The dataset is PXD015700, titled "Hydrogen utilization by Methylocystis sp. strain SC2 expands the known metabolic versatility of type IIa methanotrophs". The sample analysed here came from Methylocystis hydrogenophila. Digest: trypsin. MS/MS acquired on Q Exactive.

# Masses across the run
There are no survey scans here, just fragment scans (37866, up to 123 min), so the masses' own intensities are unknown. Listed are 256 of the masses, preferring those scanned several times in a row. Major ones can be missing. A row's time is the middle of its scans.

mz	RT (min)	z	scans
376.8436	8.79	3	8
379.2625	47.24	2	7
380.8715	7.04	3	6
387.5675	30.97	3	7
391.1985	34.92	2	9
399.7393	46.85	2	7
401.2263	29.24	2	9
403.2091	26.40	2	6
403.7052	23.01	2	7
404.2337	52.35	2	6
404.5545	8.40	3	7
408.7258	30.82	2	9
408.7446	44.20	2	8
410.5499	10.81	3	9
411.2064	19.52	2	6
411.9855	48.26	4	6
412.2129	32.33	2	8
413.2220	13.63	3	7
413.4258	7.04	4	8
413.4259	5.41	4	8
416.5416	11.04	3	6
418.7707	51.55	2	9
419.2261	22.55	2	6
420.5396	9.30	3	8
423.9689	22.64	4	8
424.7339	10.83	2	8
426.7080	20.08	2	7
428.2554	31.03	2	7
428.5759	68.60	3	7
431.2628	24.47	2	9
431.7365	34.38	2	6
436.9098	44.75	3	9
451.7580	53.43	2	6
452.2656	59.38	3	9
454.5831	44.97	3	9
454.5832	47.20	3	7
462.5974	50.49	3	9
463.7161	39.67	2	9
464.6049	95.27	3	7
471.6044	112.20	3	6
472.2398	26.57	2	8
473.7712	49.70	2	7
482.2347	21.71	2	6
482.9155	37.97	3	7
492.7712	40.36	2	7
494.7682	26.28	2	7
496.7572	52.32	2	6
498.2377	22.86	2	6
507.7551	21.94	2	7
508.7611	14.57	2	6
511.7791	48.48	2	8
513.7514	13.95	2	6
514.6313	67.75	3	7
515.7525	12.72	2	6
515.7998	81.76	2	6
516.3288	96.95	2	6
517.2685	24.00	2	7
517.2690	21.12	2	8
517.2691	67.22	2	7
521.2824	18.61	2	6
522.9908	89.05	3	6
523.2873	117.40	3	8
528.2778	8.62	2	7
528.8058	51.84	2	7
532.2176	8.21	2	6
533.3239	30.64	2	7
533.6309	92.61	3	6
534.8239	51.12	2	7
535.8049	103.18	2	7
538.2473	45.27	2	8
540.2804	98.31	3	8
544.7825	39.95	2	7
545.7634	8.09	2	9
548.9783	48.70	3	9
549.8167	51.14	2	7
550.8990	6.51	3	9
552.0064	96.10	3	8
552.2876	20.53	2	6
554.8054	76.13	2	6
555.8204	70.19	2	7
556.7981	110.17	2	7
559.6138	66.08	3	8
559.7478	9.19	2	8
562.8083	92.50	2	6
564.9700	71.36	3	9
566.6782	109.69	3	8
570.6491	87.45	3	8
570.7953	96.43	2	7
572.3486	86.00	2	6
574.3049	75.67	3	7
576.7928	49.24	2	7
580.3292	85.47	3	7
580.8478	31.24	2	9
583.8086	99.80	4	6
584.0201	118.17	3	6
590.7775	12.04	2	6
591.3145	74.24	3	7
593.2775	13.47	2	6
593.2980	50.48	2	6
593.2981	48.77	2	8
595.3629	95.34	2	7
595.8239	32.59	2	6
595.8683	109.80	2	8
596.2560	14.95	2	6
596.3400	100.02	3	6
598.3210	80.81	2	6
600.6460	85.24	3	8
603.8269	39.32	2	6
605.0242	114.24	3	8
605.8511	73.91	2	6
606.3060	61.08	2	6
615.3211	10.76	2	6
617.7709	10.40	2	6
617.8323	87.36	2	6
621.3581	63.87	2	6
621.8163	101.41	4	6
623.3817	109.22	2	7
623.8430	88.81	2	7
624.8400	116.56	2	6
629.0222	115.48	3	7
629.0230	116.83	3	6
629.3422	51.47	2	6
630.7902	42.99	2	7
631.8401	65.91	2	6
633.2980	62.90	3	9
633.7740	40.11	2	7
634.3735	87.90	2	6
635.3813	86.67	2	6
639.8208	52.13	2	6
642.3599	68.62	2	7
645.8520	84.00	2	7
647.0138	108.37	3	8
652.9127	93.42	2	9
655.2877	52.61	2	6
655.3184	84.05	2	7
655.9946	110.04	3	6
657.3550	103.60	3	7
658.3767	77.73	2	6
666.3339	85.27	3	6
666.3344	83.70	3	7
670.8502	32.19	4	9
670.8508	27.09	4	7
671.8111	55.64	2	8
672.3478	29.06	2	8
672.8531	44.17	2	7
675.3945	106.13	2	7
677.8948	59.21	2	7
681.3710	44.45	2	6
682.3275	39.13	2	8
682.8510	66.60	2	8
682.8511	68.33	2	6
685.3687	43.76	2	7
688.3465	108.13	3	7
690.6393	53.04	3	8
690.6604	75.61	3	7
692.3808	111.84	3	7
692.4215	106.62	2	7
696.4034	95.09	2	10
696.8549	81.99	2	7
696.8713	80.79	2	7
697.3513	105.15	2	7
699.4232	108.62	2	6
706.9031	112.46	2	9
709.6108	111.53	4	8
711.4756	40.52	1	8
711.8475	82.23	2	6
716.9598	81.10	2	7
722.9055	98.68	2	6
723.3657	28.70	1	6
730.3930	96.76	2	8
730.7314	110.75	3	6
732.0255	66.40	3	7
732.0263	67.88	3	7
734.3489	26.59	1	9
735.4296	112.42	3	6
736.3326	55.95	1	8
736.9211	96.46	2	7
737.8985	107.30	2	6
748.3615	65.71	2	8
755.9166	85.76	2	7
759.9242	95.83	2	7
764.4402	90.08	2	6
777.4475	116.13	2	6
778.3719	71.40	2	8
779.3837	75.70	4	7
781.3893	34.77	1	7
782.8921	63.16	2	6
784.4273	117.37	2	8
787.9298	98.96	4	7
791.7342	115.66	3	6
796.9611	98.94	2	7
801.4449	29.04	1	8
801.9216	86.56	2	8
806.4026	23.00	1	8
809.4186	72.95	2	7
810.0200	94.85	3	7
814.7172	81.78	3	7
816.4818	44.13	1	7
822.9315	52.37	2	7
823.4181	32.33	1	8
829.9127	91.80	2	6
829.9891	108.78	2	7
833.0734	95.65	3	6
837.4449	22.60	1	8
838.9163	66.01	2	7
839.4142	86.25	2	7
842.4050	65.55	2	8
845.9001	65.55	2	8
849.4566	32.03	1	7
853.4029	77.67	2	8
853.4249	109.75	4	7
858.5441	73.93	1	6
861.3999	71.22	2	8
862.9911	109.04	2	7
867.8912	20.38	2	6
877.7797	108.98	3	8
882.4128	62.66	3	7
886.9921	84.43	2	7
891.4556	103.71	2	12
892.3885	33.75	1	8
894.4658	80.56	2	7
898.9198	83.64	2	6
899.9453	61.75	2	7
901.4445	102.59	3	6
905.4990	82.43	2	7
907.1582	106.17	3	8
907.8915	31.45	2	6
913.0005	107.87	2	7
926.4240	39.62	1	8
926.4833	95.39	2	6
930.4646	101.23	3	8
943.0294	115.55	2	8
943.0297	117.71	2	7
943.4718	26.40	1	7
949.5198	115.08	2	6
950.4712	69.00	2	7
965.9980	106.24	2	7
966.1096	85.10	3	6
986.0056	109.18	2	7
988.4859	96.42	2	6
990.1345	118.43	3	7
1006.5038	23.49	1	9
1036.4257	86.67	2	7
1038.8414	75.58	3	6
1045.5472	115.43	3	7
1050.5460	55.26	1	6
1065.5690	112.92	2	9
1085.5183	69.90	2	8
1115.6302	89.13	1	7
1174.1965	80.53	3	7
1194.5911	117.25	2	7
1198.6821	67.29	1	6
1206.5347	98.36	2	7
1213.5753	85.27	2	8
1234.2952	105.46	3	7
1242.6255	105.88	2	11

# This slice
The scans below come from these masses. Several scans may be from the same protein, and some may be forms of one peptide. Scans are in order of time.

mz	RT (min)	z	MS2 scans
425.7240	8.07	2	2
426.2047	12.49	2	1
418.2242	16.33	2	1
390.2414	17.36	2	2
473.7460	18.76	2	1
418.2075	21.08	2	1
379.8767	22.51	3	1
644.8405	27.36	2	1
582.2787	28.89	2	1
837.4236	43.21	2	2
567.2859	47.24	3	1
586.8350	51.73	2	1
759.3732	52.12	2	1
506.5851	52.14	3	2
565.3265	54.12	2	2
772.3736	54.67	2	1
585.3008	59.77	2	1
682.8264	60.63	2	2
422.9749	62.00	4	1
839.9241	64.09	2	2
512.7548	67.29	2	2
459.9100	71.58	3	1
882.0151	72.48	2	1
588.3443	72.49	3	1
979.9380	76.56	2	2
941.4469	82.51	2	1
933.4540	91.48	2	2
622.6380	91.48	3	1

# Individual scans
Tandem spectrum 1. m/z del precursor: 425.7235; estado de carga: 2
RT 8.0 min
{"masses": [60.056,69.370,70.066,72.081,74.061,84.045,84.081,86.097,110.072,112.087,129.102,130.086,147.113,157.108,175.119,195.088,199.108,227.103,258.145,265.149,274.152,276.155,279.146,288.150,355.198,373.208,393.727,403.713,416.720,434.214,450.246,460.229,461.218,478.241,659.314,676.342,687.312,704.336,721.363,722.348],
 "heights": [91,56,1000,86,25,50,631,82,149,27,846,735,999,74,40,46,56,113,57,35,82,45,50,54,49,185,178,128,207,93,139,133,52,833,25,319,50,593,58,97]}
What each peak is: 147.113 y1 | 276.155 y2 | 373.208 y3 | 478.241 b4 | 288.150 b5^2+ | 704.336 b6 | 129.102 y1-18 | 130.086 y1-17 | 258.145 y2-18 | 355.198 y3-18 | 460.229 b4-18 | 461.218 b4-17 | 279.146 b5-18^2+ | 687.312 b6-17 | 450.246 a4 | 676.342 a6 | 416.720 precursor-18^2+ | 199.108 int. TP | 227.103 int. PE | 70.066 Imm-P | 74.061 Imm-T | 84.045 Imm-E-18 | 84.081 Imm-K-17 | 112.087 Imm-R-17
Call: RYGTPEK, probability 95%

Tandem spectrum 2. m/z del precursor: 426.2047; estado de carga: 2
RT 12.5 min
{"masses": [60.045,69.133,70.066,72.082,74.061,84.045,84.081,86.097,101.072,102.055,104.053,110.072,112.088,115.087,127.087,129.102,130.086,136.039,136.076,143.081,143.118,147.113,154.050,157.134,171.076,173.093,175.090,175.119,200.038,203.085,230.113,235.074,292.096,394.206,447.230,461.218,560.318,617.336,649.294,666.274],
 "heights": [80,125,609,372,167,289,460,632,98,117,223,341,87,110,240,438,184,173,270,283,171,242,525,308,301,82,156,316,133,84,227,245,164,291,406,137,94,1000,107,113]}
What each peak is: 175.119 y1 | 447.230 y4 | 560.318 y5 | 617.336 y6 | 235.074 b2 | 292.096 b3 | 171.076 b2-64 | 60.045 a1 | 394.206 precursor-64^2+ | 84.045 Imm-Q-17 | 86.097 Imm-L/I | 101.072 Imm-Q | 104.053 Imm-M | 112.088 Imm-R-17
Call: SM[Oxidation]GLGQSR, probability 98%

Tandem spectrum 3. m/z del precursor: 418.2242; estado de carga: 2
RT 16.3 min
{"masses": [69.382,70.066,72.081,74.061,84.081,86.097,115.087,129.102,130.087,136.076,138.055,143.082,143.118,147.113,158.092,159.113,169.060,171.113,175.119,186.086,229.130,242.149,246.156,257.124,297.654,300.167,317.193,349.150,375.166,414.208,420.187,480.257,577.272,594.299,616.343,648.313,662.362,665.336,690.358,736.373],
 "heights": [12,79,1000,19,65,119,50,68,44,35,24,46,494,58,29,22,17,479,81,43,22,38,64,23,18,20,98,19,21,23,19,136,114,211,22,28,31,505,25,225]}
What each peak is: 175.119 y1 | 246.156 y2 | 317.193 y3 | 480.257 y4 | 594.299 y5 | 297.654 y5^2+ | 665.336 y6 | 736.373 y7 | 171.113 b2 | 242.149 b3 | 158.092 y1-17 | 229.130 y2-17 | 300.167 y3-17 | 577.272 y5-17 | 648.313 y6-17 | 143.118 a2 | 115.087 int. AA-28 | 143.082 int. AA | 186.086 int. AN | 257.124 int. AAN | 349.150 int. ANY | 420.187 int. AANY | 72.081 Imm-V | 136.076 Imm-Y
Call: VAANYAAR, probability 99%

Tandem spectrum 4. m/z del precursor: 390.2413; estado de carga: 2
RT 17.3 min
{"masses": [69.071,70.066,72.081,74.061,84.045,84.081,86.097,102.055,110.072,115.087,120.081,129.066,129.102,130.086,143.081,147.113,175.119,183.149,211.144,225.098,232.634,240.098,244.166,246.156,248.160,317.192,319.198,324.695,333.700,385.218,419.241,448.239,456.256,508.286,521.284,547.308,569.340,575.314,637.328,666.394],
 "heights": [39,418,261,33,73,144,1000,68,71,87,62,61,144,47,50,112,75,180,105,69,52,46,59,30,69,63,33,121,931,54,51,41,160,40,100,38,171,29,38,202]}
What each peak is: 147.113 y1 | 248.160 y2 | 385.218 y3 | 456.256 y4 | 569.340 y5 | 666.394 y6 | 333.700 y6^2+ | 211.144 b2 | 317.192 b6^2+ | 129.102 y1-18 | 130.086 y1-17 | 324.695 y6-18^2+ | 183.149 a2 | 419.241 int. PLAH | 70.066 Imm-P | 74.061 Imm-T | 84.081 Imm-K-17 | 86.097 Imm-L/I | 110.072 Imm-H
Call: IPLAHTK, probability 98%

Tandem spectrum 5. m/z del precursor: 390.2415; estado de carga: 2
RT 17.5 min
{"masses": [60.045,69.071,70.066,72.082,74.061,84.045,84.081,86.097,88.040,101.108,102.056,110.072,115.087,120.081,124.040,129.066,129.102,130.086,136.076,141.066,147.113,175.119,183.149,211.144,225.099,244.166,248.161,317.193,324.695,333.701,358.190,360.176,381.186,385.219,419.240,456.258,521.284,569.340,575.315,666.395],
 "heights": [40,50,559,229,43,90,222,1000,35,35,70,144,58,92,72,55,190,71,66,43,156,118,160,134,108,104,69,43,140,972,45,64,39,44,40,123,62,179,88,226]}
Same precursor as scan 4 and at about the same time. The peaks in common include scan 4's b6^2+, y1, y2, y3, y4, y5, y6 and y6^2+.
What each peak is: 147.113 y1 | 248.161 y2 | 385.219 y3 | 456.258 y4 | 569.340 y5 | 666.395 y6 | 333.701 y6^2+ | 211.144 b2 | 317.193 b6^2+ | 129.102 y1-18 | 130.086 y1-17 | 324.695 y6-18^2+ | 183.149 a2 | 419.240 int. PLAH | 70.066 Imm-P | 74.061 Imm-T | 84.081 Imm-K-17 | 86.097 Imm-L/I | 101.108 Imm-K | 110.072 Imm-H
Call: IPLAHTK, probability 98%

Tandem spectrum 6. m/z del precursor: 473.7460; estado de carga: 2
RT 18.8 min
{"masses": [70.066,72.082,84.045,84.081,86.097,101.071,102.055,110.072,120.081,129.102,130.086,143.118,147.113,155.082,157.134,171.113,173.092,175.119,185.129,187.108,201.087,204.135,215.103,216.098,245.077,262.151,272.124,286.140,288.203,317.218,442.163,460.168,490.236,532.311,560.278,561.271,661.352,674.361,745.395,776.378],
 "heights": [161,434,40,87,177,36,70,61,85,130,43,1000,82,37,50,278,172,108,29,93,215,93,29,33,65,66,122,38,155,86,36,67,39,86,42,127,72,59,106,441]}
What each peak is: 147.113 y1 | 204.135 y2 | 317.218 y3 | 532.311 y5 | 661.352 y6 | 776.378 y7 | 171.113 b2 | 286.140 b3 | 129.102 y1-18 | 130.086 y1-17 | 187.108 y2-17 | 143.118 a2 | 215.103 int. VD | 216.098 int. SQ | 245.077 int. DE | 460.168 int. DESQ | 72.082 Imm-V | 84.045 Imm-E-18 | 84.081 Imm-K-17 | 86.097 Imm-L/I | 101.071 Imm-Q | 102.055 Imm-E
Call: AVDESQIGK, probability 99%

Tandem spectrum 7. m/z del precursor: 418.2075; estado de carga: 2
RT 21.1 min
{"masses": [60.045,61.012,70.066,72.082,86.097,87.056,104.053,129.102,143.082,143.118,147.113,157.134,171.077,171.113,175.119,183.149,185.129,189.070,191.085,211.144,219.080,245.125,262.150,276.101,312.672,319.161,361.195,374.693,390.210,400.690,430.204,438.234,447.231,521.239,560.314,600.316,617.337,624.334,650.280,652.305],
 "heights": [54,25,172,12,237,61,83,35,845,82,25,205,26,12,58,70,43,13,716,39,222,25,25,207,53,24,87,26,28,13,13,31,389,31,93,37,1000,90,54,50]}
Against scan 2, this peptide measures about 15.99 Da lighter. The peaks in common include that scan's y1, y4, y5 and y6. Moved by the same mass: scan 2's b2 to 219.080, b3 to 276.101.
What each peak is: 175.119 y1 | 262.150 y2 | 390.210 y3 | 447.231 y4 | 560.314 y5 | 617.337 y6 | 374.693 y7^2+ | 219.080 b2 | 276.101 b3 | 245.125 y2-17 | 430.204 y4-17 | 600.316 y6-17 | 60.045 a1 | 191.085 a2 | 143.118 int. GL-28 | 171.113 int. GL | 189.070 int. MG | 86.097 Imm-L/I | 104.053 Imm-M
Call: SMGLGQSR, probability 99%

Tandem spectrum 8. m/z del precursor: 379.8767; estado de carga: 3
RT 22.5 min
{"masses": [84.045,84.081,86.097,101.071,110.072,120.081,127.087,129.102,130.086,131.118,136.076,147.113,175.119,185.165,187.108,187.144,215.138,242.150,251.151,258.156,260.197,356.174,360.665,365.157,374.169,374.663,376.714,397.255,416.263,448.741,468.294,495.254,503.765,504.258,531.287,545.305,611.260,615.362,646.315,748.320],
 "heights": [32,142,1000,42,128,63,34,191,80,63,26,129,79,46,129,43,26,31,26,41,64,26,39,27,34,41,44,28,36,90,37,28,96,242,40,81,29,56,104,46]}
What each peak is: 147.113 y1 | 260.197 y2 | 397.255 y3 | 468.294 y4 | 615.362 y5 | 376.714 y6^2+ | 448.741 y8^2+ | 242.150 b2 | 129.102 y1-18 | 130.086 y1-17 | 503.765 y9-18^2+ | 504.258 y9-17^2+ | 251.151 int. HL | 356.174 int. HFA | 84.045 Imm-Q-17 | 84.081 Imm-K-17 | 86.097 Imm-L/I | 101.071 Imm-Q | 110.072 Imm-H | 120.081 Imm-F
Call: IQGSHFAHLK, probability 99%

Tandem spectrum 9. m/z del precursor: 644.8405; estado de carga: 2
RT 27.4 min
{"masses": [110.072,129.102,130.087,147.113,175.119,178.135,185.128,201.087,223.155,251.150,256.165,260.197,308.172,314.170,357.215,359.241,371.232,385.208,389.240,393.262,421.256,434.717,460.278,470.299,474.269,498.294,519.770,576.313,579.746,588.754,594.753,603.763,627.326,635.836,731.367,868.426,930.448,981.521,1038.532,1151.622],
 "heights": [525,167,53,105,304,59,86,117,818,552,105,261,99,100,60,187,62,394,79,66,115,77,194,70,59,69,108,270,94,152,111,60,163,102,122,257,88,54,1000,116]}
What each peak is: 175.119 y1 | 359.241 y3 | 474.269 y4 | 731.367 y6 | 868.426 y7 | 434.717 y7^2+ | 981.521 y8 | 1038.532 y9 | 519.770 y9^2+ | 1151.622 y10 | 576.313 y10^2+ | 251.150 b2 | 308.172 b3 | 421.256 b4 | 930.448 b8 | 223.155 a2 | 393.262 a4 | 635.836 precursor-18^2+ | 185.128 int. IA | 110.072 Imm-H
Call: HIGLHQEDIAR, probability 99%

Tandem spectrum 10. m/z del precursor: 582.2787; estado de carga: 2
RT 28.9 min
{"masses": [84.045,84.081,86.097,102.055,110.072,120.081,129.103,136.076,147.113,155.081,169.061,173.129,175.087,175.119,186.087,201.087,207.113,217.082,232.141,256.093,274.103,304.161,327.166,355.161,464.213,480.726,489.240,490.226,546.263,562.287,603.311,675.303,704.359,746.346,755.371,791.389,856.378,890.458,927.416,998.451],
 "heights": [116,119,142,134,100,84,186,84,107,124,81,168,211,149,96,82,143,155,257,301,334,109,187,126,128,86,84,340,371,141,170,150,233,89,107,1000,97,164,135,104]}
What each peak is: 175.119 y1 | 304.161 y2 | 490.226 y4 | 603.311 y5 | 704.359 y6 | 791.389 y7 | 890.458 y8 | 274.103 b3 | 256.093 b3-18 | 355.161 b4-18 | 217.082 int. DT | 84.045 Imm-E-18 | 86.097 Imm-L/I | 102.055 Imm-E
Call: GDTVSTIGEER, probability 99%

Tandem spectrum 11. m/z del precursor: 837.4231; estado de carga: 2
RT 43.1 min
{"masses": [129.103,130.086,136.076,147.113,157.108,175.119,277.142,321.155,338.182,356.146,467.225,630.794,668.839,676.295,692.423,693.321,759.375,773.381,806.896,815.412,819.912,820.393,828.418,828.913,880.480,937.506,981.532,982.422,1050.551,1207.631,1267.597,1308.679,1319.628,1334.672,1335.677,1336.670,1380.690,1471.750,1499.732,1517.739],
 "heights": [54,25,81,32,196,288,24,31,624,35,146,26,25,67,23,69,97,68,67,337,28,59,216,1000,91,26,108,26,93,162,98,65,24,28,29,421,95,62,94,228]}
What each peak is: 175.119 y1 | 338.182 y2 | 467.225 y3 | 693.321 y5 | 982.422 y8 | 1267.597 y11 | 1380.690 y12 | 1517.739 y13 | 759.375 y13^2+ | 692.423 b6 | 880.480 b8 | 981.532 b9 | 1207.631 b11 | 1336.670 b12 | 668.839 b12^2+ | 1499.732 b13 | 157.108 y1-18 | 321.155 y2-17 | 676.295 y5-17 | 277.142 b2-17 | 1308.679 a12 | 828.418 precursor-18^2+ | 828.913 precursor-17^2+ | 356.146 int. PEE | 136.076 Imm-Y
Call: RHLATLGMTPEEYR, probability 99%

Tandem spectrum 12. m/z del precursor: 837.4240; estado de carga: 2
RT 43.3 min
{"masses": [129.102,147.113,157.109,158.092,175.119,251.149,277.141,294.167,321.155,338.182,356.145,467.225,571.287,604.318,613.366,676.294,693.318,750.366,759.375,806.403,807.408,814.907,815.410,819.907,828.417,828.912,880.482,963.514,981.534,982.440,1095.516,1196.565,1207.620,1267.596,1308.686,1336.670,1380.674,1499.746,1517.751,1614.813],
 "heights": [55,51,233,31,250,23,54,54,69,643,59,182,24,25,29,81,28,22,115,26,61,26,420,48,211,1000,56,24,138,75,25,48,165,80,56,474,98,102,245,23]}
The same precursor as scan 11 and at about the same time. The peaks in common include that scan's y2, y3, y5, y8, y11, y12, y13 and y13^2+.
What each peak is: 175.119 y1 | 338.182 y2 | 467.225 y3 | 693.318 y5 | 982.440 y8 | 1095.516 y9 | 1196.565 y10 | 1267.596 y11 | 1380.674 y12 | 1517.751 y13 | 759.375 y13^2+ | 294.167 b2 | 880.482 b8 | 981.534 b9 | 1207.620 b11 | 604.318 b11^2+ | 1336.670 b12 | 1499.746 b13 | 750.366 b13^2+ | 157.109 y1-18 | 158.092 y1-17 | 321.155 y2-17 | 676.294 y5-17 | 277.141 b2-17 | 963.514 b9-18 | 828.417 precursor-18^2+ | 828.912 precursor-17^2+ | 251.149 int. HL | 356.145 int. PEE
Call: RHLATLGMTPEEYR, probability 99%

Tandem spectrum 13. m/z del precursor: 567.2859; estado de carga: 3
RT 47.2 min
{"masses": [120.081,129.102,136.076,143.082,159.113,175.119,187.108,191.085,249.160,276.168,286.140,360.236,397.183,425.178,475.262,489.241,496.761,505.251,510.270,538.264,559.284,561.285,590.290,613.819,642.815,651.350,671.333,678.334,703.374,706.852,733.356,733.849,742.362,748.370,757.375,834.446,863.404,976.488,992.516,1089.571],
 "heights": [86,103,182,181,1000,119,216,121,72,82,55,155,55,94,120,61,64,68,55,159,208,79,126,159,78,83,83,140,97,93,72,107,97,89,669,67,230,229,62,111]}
What each peak is: 175.119 y1 | 360.236 y3 | 475.262 y4 | 590.290 y5 | 703.374 y6 | 863.404 y7 | 976.488 y8 | 1089.571 y9 | 613.819 y10^2+ | 671.333 y11^2+ | 706.852 y12^2+ | 757.375 y13^2+ | 505.251 y13^3+ | 187.108 b2 | 748.370 y13-18^2+ | 159.113 a2 | 561.285 precursor-18^3+ | 425.178 int. TADH
Call: SVTADHLIC[Carbamidomethyl]LDDGKR, probability 99%

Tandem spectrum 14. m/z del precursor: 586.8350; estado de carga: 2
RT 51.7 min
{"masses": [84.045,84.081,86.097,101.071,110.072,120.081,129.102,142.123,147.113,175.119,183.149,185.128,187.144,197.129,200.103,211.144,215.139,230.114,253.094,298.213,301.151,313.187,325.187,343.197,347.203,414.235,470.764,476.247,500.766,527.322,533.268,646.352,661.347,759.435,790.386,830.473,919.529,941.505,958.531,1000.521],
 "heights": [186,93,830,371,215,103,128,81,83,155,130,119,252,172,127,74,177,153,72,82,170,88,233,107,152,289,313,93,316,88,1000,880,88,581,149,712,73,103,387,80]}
What each peak is: 175.119 y1 | 347.203 y3 | 476.247 y4 | 533.268 y5 | 646.352 y6 | 759.435 y7 | 830.473 y8 | 958.531 y9 | 215.139 b2 | 343.197 b3 | 414.235 b4 | 527.322 b5 | 941.505 y9-17 | 470.764 y9-18^2+ | 197.129 b2-18 | 325.187 b3-18 | 187.144 a2 | 185.128 int. AL | 200.103 int. QA | 230.114 int. TQ | 298.213 int. ALL | 301.151 int. TQA | 313.187 int. QAL | 84.045 Imm-E-18 | 86.097 Imm-L/I | 101.071 Imm-Q
Call: LTQALLGEATR, probability 99%

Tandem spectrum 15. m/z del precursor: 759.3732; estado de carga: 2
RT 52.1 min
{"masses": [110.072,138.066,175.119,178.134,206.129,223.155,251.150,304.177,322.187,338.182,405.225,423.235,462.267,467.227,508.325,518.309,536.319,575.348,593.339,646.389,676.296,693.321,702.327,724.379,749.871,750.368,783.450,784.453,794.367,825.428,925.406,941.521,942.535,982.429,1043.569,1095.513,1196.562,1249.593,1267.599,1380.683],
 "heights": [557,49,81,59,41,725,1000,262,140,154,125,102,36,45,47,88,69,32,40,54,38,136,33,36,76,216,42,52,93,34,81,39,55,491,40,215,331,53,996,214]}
Against scan 11, the neutral mass is about 156.10 Da lighter. Recurring here: that scan's y1, y2, y3, y5, y8, y11 and y12. Moved by the same mass: that scan's b6 to 536.319 (b5 here), b8 to 724.379 (b7 here), b9 to 825.428 (b8 here).
What each peak is: 175.119 y1 | 338.182 y2 | 467.227 y3 | 693.321 y5 | 794.367 y6 | 925.406 y7 | 982.429 y8 | 1095.513 y9 | 1196.562 y10 | 1267.599 y11 | 1380.683 y12 | 251.150 b2 | 322.187 b3 | 423.235 b4 | 536.319 b5 | 593.339 b6 | 724.379 b7 | 825.428 b8 | 676.296 y5-17 | 1249.593 y11-18 | 304.177 b3-18 | 405.225 b4-18 | 518.309 b5-18 | 223.155 a2 | 508.325 a5 | 750.368 precursor-18^2+ | 110.072 Imm-H
Call: HLATLGMTPEEYR, probability 99%

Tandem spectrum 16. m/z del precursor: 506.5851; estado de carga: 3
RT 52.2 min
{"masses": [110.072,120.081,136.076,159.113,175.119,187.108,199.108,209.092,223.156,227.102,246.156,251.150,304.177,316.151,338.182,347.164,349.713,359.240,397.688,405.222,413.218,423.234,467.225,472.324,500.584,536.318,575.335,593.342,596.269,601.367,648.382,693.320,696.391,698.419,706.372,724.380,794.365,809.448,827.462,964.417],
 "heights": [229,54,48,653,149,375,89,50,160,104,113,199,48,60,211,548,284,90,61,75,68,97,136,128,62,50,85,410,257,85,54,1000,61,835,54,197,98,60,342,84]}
Same neutral mass as scan 15, in a different charge state and at about the same time. Shared peaks include scan 15's b5, b6, b7, y1, y2, y3, y5 and y6.
What each peak is: 175.119 y1 | 338.182 y2 | 467.225 y3 | 596.269 y4 | 693.320 y5 | 347.164 y5^2+ | 794.365 y6 | 397.688 y6^2+ | 251.150 b2 | 423.234 b4 | 536.318 b5 | 593.342 b6 | 724.380 b7 | 413.218 b8^2+ | 964.417 y8-18 | 304.177 b3-18 | 405.222 b4-18 | 575.335 b6-18 | 706.372 b7-18 | 223.156 a2 | 696.391 a7 | 500.584 precursor-18^3+ | 199.108 int. TP | 209.092 int. PE-18 | 227.102 int. PE | 110.072 Imm-H | 136.076 Imm-Y
Call: HLATLGMTPEEYR, probability 99%

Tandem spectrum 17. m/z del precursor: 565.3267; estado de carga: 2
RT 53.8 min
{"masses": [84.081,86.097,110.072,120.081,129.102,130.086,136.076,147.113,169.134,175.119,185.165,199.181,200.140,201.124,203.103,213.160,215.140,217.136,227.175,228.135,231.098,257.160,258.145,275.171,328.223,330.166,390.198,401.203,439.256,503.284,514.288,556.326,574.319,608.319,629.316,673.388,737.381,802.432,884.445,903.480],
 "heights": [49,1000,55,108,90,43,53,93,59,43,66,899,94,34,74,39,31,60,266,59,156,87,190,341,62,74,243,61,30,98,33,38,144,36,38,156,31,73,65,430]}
What each peak is: 147.113 y1 | 275.171 y2 | 390.198 y3 | 503.284 y4 | 574.319 y5 | 673.388 y6 | 802.432 y7 | 903.480 y8 | 227.175 b2 | 328.223 b3 | 129.102 y1-18 | 130.086 y1-17 | 257.160 y2-18 | 258.145 y2-17 | 439.256 b4-18 | 199.181 a2 | 203.103 int. TE-28 | 215.140 int. IT | 231.098 int. TE | 330.166 int. TEV | 401.203 int. TEVA | 84.081 Imm-K-17 | 86.097 Imm-L/I
Call: LITEVALDQK, probability 99%

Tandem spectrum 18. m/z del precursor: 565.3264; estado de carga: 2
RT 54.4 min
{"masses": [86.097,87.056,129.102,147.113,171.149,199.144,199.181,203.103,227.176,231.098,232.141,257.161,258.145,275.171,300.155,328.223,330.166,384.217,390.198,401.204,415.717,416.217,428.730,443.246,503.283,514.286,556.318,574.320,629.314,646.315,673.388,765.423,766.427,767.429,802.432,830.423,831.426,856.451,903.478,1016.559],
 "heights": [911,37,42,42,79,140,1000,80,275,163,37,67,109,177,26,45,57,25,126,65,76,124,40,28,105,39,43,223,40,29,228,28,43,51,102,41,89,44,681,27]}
The same precursor as scan 17. Recurring here: that scan's y1, y2, y3, y4, y5, y6, y7 and y8.
What each peak is: 147.113 y1 | 275.171 y2 | 390.198 y3 | 503.283 y4 | 574.320 y5 | 673.388 y6 | 802.432 y7 | 903.478 y8 | 1016.559 y9 | 227.176 b2 | 328.223 b3 | 129.102 y1-18 | 257.161 y2-18 | 258.145 y2-17 | 199.181 a2 | 556.318 precursor-18^2+ | 203.103 int. TE-28 | 231.098 int. TE | 300.155 int. EVA | 330.166 int. TEV | 401.204 int. TEVA | 86.097 Imm-L/I
Call: LITEVALDQK, probability 99%

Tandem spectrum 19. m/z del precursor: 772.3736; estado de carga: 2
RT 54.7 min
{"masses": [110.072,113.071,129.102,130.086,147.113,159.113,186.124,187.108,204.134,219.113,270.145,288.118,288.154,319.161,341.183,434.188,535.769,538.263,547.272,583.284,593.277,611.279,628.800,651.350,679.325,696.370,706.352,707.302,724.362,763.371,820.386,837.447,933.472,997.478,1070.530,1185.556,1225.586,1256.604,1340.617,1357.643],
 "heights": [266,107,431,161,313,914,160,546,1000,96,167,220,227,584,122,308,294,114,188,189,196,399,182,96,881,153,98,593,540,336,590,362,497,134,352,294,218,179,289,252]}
Against scan 13, this peptide measures about 156.10 Da lighter. Shared peaks include that scan's b2. Moved by the same mass: that scan's y3 to 204.134 (y2 here), y4 to 319.161 (y3 here), y5 to 434.188 (y4 here), y6 to 547.272 (y5 here), y7 to 707.302 (y6 here).
What each peak is: 147.113 y1 | 204.134 y2 | 319.161 y3 | 434.188 y4 | 547.272 y5 | 707.302 y6 | 820.386 y7 | 933.472 y8 | 1070.530 y9 | 535.769 y9^2+ | 1185.556 y10 | 593.277 y10^2+ | 1256.604 y11 | 628.800 y11^2+ | 1357.643 y12 | 679.325 y12^2+ | 187.108 b2 | 288.154 b3 | 611.279 b6 | 724.362 b7 | 837.447 b8 | 997.478 b9 | 1225.586 b11 | 1340.617 b12 | 129.102 y1-18 | 130.086 y1-17 | 186.124 y2-18 | 270.145 b3-18 | 341.183 b4-18 | 706.352 b7-18 | 159.113 a2 | 583.284 a6 | 696.370 a7 | 763.371 precursor-18^2+ | 288.118 int. TAD | 110.072 Imm-H
Call: SVTADHLIC[Carbamidomethyl]LDDGK, probability 99%

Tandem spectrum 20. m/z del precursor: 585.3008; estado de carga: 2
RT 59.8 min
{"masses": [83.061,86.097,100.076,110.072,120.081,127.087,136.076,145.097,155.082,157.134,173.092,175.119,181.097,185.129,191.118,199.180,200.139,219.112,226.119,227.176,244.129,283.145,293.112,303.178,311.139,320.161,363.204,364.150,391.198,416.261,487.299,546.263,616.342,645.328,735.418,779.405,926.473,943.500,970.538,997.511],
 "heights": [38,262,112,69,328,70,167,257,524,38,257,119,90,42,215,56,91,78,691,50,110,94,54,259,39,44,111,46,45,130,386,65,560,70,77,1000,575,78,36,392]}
What each peak is: no ion series assigned
Call: unassigned

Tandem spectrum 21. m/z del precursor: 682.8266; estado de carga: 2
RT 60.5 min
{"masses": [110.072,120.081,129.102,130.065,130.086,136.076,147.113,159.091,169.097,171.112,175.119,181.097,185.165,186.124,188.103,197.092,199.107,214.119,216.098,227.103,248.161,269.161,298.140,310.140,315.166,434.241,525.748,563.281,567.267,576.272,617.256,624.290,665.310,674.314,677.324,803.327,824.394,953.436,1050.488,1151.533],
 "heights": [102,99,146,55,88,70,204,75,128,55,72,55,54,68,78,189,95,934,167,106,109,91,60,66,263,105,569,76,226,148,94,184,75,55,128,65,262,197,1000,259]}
What each peak is: 147.113 y1 | 248.161 y2 | 434.241 y3 | 563.281 y4 | 677.324 y5 | 824.394 y6 | 953.436 y7 | 1050.488 y8 | 525.748 y8^2+ | 1151.533 y9 | 576.272 y9^2+ | 214.119 b2 | 315.166 b3 | 129.102 y1-18 | 130.086 y1-17 | 567.267 y9-18^2+ | 624.290 y10-18^2+ | 197.092 b2-17 | 298.140 b3-17 | 186.124 a2 | 674.314 precursor-17^2+ | 171.112 int. TP-28 | 181.097 int. TP-18 | 188.103 int. NT-28 | 199.107 int. TP | 216.098 int. NT | 227.103 int. PE | 617.256 int. PEFNE | 120.081 Imm-F | 159.091 Imm-W
Call: VNTPEFNEWTK, probability 99%

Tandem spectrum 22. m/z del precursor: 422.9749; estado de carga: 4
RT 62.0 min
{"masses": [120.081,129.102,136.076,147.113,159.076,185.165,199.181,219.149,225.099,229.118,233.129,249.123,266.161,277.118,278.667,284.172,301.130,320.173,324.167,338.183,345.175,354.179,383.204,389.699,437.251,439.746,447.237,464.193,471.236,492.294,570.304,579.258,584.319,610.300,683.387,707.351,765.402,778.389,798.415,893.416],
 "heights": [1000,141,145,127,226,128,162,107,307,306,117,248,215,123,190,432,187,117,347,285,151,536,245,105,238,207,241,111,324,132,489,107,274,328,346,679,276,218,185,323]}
What each peak is: 147.113 y1 | 284.172 y2 | 447.237 y3 | 610.300 y4 | 707.351 y5 | 354.179 y5^2+ | 778.389 y6 | 389.699 y6^2+ | 893.416 y7 | 338.183 b3 | 437.251 b4 | 584.319 b5 | 683.387 b6 | 129.102 y1-18 | 266.161 y2-18 | 320.173 b3-18 | 225.099 int. SH | 229.118 int. ID | 301.130 int. YH | 324.167 int. SHV | 464.193 int. YYH | 471.236 int. SHVF | 120.081 Imm-F | 136.076 Imm-Y
Call: ISHVFVIDAPYYHK, probability 99%

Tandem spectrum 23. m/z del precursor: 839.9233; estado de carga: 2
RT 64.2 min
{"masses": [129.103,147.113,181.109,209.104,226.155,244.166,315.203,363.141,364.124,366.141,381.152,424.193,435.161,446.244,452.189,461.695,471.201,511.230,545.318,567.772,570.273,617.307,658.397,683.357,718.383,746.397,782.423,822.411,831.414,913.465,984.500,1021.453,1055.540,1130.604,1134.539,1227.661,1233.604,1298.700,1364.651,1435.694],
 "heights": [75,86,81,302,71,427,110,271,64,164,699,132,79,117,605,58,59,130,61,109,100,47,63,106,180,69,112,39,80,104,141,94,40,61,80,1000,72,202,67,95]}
What each peak is: 381.152 b3 | 452.189 b4 | 461.695 b9^2+ | 1021.453 b10 | 511.230 b10^2+ | 1134.539 b11 | 567.772 b11^2+ | 1233.604 b12 | 617.307 b12^2+ | 363.141 b3-18 | 364.124 b3-17 | 435.161 b4-17 | 424.193 a4 | 181.109 int. HA-28 | 209.104 int. HA | 471.201 int. PGNMA | 570.273 int. PGNMAV
Call: NEHAPGNMAVLVNALE, probability 90%

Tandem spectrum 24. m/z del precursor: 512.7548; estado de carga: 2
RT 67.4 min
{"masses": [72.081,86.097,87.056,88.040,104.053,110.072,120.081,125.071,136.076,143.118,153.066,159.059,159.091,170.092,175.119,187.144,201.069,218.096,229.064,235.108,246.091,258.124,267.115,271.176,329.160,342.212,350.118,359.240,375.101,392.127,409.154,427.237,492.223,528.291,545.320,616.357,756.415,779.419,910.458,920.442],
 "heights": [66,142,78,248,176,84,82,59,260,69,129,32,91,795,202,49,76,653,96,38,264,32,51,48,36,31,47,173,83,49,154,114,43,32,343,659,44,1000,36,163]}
What each peak is: 175.119 y1 | 359.240 y3 | 545.320 y4 | 616.357 y5 | 779.419 y6 | 910.458 y7 | 246.091 b2 | 409.154 b3 | 271.176 y2-17 | 342.212 y3-17 | 528.291 y4-17 | 229.064 b2-17 | 392.127 b3-17 | 87.056 a1 | 218.096 a2 | 235.108 int. YA | 258.124 int. AW | 329.160 int. AWA | 492.223 int. YAWA | 86.097 Imm-L/I | 104.053 Imm-M | 136.076 Imm-Y | 159.091 Imm-W
Call: NMYAWAIR, probability 99%

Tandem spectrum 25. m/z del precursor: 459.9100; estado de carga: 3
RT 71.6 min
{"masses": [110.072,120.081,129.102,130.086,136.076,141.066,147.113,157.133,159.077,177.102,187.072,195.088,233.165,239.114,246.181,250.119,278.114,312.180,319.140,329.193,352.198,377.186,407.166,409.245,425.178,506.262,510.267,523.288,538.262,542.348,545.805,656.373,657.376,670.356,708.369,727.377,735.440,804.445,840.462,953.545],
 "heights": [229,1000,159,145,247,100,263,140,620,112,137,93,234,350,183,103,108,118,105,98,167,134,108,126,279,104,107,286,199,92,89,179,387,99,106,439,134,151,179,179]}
What each peak is: no ion series assigned
Call: no reliable match

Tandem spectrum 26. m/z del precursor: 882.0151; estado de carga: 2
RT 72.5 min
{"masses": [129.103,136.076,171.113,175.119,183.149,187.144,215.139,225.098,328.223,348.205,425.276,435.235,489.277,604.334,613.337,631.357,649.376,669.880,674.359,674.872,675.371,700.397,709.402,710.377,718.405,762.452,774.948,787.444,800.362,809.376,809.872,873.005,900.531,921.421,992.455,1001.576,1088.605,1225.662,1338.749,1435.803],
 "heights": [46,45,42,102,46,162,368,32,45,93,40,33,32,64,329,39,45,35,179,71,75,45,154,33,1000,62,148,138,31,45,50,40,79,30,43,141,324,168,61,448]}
What each peak is: 175.119 y1 | 489.277 y5 | 674.359 y7 | 787.444 y8 | 900.531 y9 | 1001.576 y10 | 1088.605 y11 | 1225.662 y12 | 613.337 y12^2+ | 1338.749 y13 | 669.880 y13^2+ | 1435.803 y14 | 718.405 y14^2+ | 774.948 y15^2+ | 215.139 b2 | 328.223 b3 | 425.276 b4 | 762.452 b7 | 604.334 y12-18^2+ | 709.402 y14-18^2+ | 187.144 a2 | 873.005 precursor-18^2+ | 171.113 int. IG | 225.098 int. HS | 348.205 int. PLH | 435.235 int. PLHS
Call: TLIPLHSTLIGQGGVTR, probability 99%

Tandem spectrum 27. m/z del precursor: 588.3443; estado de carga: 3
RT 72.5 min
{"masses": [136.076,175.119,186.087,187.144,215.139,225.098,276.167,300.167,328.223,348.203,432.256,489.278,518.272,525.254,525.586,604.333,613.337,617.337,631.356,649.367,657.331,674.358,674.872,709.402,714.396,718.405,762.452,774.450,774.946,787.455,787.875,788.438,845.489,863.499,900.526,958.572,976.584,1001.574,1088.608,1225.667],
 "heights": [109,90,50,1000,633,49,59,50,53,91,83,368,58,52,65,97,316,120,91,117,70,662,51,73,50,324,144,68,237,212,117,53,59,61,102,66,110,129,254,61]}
The same neutral mass as scan 26, in a different charge state and at about the same time. Recurring here: scan 26's y7, y9, y10, y11, y12, y12^2+, y14^2+ and y15^2+.
What each peak is: 175.119 y1 | 276.167 y2 | 432.256 y4 | 489.278 y5 | 617.337 y6 | 674.358 y7 | 900.526 y9 | 1001.574 y10 | 1088.608 y11 | 1225.667 y12 | 613.337 y12^2+ | 718.405 y14^2+ | 774.946 y15^2+ | 215.139 b2 | 328.223 b3 | 762.452 b7 | 863.499 b8 | 976.584 b9 | 300.167 y6-18^2+ | 657.331 y7-17 | 604.333 y12-18^2+ | 709.402 y14-18^2+ | 845.489 b8-18 | 958.572 b9-18 | 187.144 a2 | 186.087 int. GQ | 225.098 int. HS | 348.203 int. PLH | 649.367 int. PLHSTL
Call: TLIPLHSTLIGQGGVTR, probability 99%

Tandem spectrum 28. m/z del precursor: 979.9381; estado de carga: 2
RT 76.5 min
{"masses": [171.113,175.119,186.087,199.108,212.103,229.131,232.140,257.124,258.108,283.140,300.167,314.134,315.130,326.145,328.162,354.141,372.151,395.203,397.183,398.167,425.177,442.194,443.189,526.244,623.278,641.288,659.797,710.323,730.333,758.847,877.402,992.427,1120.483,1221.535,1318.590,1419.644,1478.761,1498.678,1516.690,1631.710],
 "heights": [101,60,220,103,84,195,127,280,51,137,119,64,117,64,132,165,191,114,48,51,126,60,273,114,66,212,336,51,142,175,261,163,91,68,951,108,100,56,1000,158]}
What each peak is: 175.119 y1 | 232.140 y2 | 395.203 y3 | 526.244 y4 | 730.333 y6 | 877.402 y7 | 992.427 y8 | 1120.483 y9 | 1221.535 y10 | 1318.590 y11 | 659.797 y11^2+ | 1419.644 y12 | 710.323 y12^2+ | 1516.690 y13 | 758.847 y13^2+ | 1631.710 y14 | 186.087 b3 | 257.124 b4 | 328.162 b5 | 443.189 b6 | 641.288 b8 | 1498.678 y13-18 | 425.177 b6-18 | 623.278 b8-18 | 229.131 a4 | 300.167 a5 | 171.113 int. PT-28 | 199.108 int. PT | 258.108 int. AAD | 314.134 int. DPT | 315.130 int. GAAD | 442.194 int. PTQD
Call: AGGAADPTPTQDFGFMYGR, probability 99%

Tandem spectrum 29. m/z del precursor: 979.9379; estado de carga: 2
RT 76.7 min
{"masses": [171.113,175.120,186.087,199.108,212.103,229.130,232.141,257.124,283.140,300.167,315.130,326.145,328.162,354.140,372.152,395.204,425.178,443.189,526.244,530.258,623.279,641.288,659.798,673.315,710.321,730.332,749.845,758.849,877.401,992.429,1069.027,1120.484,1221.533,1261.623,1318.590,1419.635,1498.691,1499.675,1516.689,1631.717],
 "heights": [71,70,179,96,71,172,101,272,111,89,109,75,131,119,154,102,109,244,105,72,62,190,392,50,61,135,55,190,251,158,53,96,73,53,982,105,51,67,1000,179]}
Same precursor as scan 28 and at about the same time. The peaks in common include that scan's y10, y11, y11^2+, y12, y12^2+, y13, y13^2+ and y14.
What each peak is: 175.120 y1 | 232.141 y2 | 395.204 y3 | 526.244 y4 | 673.315 y5 | 730.332 y6 | 877.401 y7 | 992.429 y8 | 1120.484 y9 | 1221.533 y10 | 1318.590 y11 | 659.798 y11^2+ | 1419.635 y12 | 710.321 y12^2+ | 1516.689 y13 | 758.849 y13^2+ | 1631.717 y14 | 186.087 b3 | 257.124 b4 | 328.162 b5 | 443.189 b6 | 641.288 b8 | 1498.691 y13-18 | 1499.675 y13-17 | 749.845 y13-18^2+ | 425.178 b6-18 | 623.279 b8-18 | 229.130 a4 | 300.167 a5 | 171.113 int. PT-28 | 199.108 int. PT | 315.130 int. GAAD
Call: AGGAADPTPTQDFGFMYGR, probability 99%

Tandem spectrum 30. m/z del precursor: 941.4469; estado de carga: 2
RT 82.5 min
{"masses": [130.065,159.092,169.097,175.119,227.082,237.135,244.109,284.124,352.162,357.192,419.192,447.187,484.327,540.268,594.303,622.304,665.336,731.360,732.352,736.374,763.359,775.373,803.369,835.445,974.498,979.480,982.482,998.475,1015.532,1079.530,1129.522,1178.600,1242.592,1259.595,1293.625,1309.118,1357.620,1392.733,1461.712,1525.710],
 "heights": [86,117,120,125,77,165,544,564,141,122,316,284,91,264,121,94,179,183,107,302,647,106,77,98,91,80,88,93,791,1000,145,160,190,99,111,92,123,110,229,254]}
Against scan 3, this peptide measures about 1046.45 Da heavier. Recurring here: that scan's y1, y5, y6 and y7.
What each peak is: 175.119 y1 | 594.303 y5 | 665.336 y6 | 736.374 y7 | 835.445 y8 | 982.482 y9 | 1079.530 y10 | 540.268 y10^2+ | 1242.592 y11 | 1357.620 y12 | 1525.710 y14 | 763.359 y14^2+ | 244.109 b2 | 357.192 b3 | 803.369 b7 | 1015.532 y10-64 | 1178.600 y11-64 | 1293.625 y12-64 | 1461.712 y14-64 | 731.360 y14-64^2+ | 622.304 b6-18 | 775.373 a7 | 169.097 int. PA | 284.124 int. PAD | 447.187 int. PADY | 159.092 Imm-W
Call: WGLPADYPM[Oxidation]VAANYAAR, probability 99%

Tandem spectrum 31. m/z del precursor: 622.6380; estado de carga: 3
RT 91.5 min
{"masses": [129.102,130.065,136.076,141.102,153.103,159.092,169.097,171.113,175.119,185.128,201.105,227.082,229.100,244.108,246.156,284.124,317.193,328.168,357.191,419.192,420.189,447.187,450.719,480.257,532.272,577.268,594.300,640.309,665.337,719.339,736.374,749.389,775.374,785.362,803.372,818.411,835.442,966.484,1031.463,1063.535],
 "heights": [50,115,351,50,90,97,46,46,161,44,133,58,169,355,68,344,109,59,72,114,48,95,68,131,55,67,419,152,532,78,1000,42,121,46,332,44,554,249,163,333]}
Against scan 30, the neutral mass is about 15.99 Da lighter. Recurring here: that scan's b2, b3, b7, y1, y5, y6, y7 and y8. Moved by the same mass, divided by the ion's charge: that scan's y9 to 966.484, y10 to 1063.535, y10^2+ to 532.272.
What each peak is: 175.119 y1 | 246.156 y2 | 317.193 y3 | 480.257 y4 | 594.300 y5 | 665.337 y6 | 736.374 y7 | 835.442 y8 | 966.484 y9 | 1063.535 y10 | 532.272 y10^2+ | 244.108 b2 | 357.191 b3 | 640.309 b6 | 803.372 b7 | 1031.463 b9 | 577.268 y5-17 | 818.411 y8-17 | 785.362 b7-18 | 775.374 a7 | 141.102 int. PA-28 | 169.097 int. PA | 171.113 int. GL | 201.105 int. PM-28 | 229.100 int. PM | 284.124 int. PAD | 328.168 int. PMV | 420.189 int. AANY | 447.187 int. PADY | 136.076 Imm-Y | 159.092 Imm-W
Call: WGLPADYPMVAANYAAR, probability 99%

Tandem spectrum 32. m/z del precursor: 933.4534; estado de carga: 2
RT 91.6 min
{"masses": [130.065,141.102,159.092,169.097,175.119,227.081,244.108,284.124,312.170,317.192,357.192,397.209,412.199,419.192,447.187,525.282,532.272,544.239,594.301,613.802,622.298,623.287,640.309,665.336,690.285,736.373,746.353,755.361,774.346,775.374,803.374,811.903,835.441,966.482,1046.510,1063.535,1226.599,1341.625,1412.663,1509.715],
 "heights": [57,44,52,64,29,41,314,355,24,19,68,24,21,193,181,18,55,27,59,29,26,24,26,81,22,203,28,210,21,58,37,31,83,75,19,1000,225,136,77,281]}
Same neutral mass as scan 31, at another charge and at about the same time. Recurring here: that scan's y3, y5, y6, y7, y8, y9, y10 and y10^2+.
What each peak is: 175.119 y1 | 317.192 y3 | 594.301 y5 | 665.336 y6 | 736.373 y7 | 835.441 y8 | 966.482 y9 | 1063.535 y10 | 532.272 y10^2+ | 1226.599 y11 | 613.802 y11^2+ | 1341.625 y12 | 1412.663 y13 | 1509.715 y14 | 755.361 y14^2+ | 811.903 y15^2+ | 244.108 b2 | 357.192 b3 | 525.282 b5 | 640.309 b6 | 803.374 b7 | 1046.510 y10-17 | 746.353 y14-18^2+ | 622.298 b6-18 | 775.374 a7 | 141.102 int. PA-28 | 169.097 int. PA | 284.124 int. PAD | 397.209 int. LPAD | 447.187 int. PADY | 544.239 int. PADYP | 159.092 Imm-W
Call: WGLPADYPMVAANYAAR, probability 99%

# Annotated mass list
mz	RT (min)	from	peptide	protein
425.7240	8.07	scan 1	RYGTPEK	Parvulin-like PPIase (A0A9W6LS57)
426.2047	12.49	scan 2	SM[Oxidation]GLGQSR	MucR family transcriptional regulator (A0A3G8MA11)
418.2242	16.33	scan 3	VAANYAAR	MucR family transcriptional regulator (A0A3G8MA11)
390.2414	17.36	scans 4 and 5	IPLAHTK	ccrA
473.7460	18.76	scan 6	AVDESQIGK	nifH
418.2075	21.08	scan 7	SMGLGQSR	MucR family transcriptional regulator (A0A3G8MA11)
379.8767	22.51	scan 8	IQGSHFAHLK	ccrA
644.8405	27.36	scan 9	HIGLHQEDIAR	MBL fold metallo-hydrolase (A0ABX6EG91)
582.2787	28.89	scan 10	GDTVSTIGEER	MBL fold metallo-hydrolase (A0ABX6EG91)
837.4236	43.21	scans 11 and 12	RHLATLGMTPEEYR	MucR family transcriptional regulator (A0A3G8MA11)
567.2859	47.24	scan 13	SVTADHLIC[Carbamidomethyl]LDDGKR	MucR family transcriptional regulator (A0A3G8MA11)
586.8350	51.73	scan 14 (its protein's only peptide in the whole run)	LTQALLGEATR	exbB (rests on one peptide)
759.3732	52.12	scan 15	HLATLGMTPEEYR	MucR family transcriptional regulator (A0A3G8MA11)
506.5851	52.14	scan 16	HLATLGMTPEEYR	MucR family transcriptional regulator (A0A3G8MA11)
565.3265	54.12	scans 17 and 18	LITEVALDQK	Parvulin-like PPIase (A0A9W6LS57)
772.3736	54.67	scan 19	SVTADHLIC[Carbamidomethyl]LDDGK	MucR family transcriptional regulator (A0A3G8MA11)
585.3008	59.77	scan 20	unknown	-
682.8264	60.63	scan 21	VNTPEFNEWTK	ccrA
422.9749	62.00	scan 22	ISHVFVIDAPYYHK	Bifunctional enoyl-CoA hydratase/phosphate acetyltransferase (A0ABX6EF16)
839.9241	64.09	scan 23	NEHAPGNMAVLVNALE	a variant or close relative of ccrA
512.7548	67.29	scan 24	NMYAWAIR	ccrA
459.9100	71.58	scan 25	unknown	-
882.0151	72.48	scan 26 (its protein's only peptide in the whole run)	TLIPLHSTLIGQGGVTR	DUF3124 domain-containing protein (A0A3G8M2V0) (rests on one peptide)
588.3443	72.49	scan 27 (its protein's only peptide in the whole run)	TLIPLHSTLIGQGGVTR	DUF3124 domain-containing protein (A0A3G8M2V0) (rests on one peptide)
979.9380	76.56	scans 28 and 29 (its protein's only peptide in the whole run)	AGGAADPTPTQDFGFMYGR	Lactoylglutathione lyase (A0A3G8M1C1) (rests on one peptide)
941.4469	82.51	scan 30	WGLPADYPM[Oxidation]VAANYAAR	MucR family transcriptional regulator (A0A3G8MA11)
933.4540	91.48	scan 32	WGLPADYPMVAANYAAR	MucR family transcriptional regulator (A0A3G8MA11)
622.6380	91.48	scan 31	WGLPADYPMVAANYAAR	MucR family transcriptional regulator (A0A3G8MA11)

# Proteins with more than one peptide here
- Scans 1, 17 and 18: 2 peptides of Parvulin-like PPIase (LMG27198_21340, A0A9W6LS57, Methylocystis echinoides). These scans cover residues 96-105 and 266-272 of its 633 residues.
- Scans 2, 3, 7, 11, 12, 13, 15, 16, 19, 30, 31 and 32: 7 peptides of MucR family transcriptional regulator (EHO51_17345, A0A3G8MA11, Methylocystis rosea). These scans cover residues 70-84, 90-103, 106-122 and 129-136 of its 152 residues.
- Scans 4, 5, 8, 21, 23 and 24: 5 peptides of Crotonyl-CoA carboxylase/reductase (ccrA, A0ABX6EJE4, Methylocystis rosea) or of its close relatives.
- Scans 9 and 10: 2 peptides of MBL fold metallo-hydrolase (F7D13_02410, A0ABX6EG91, Methylocystis rosea). These scans cover residues 175-185 and 223-233 of its 345 residues.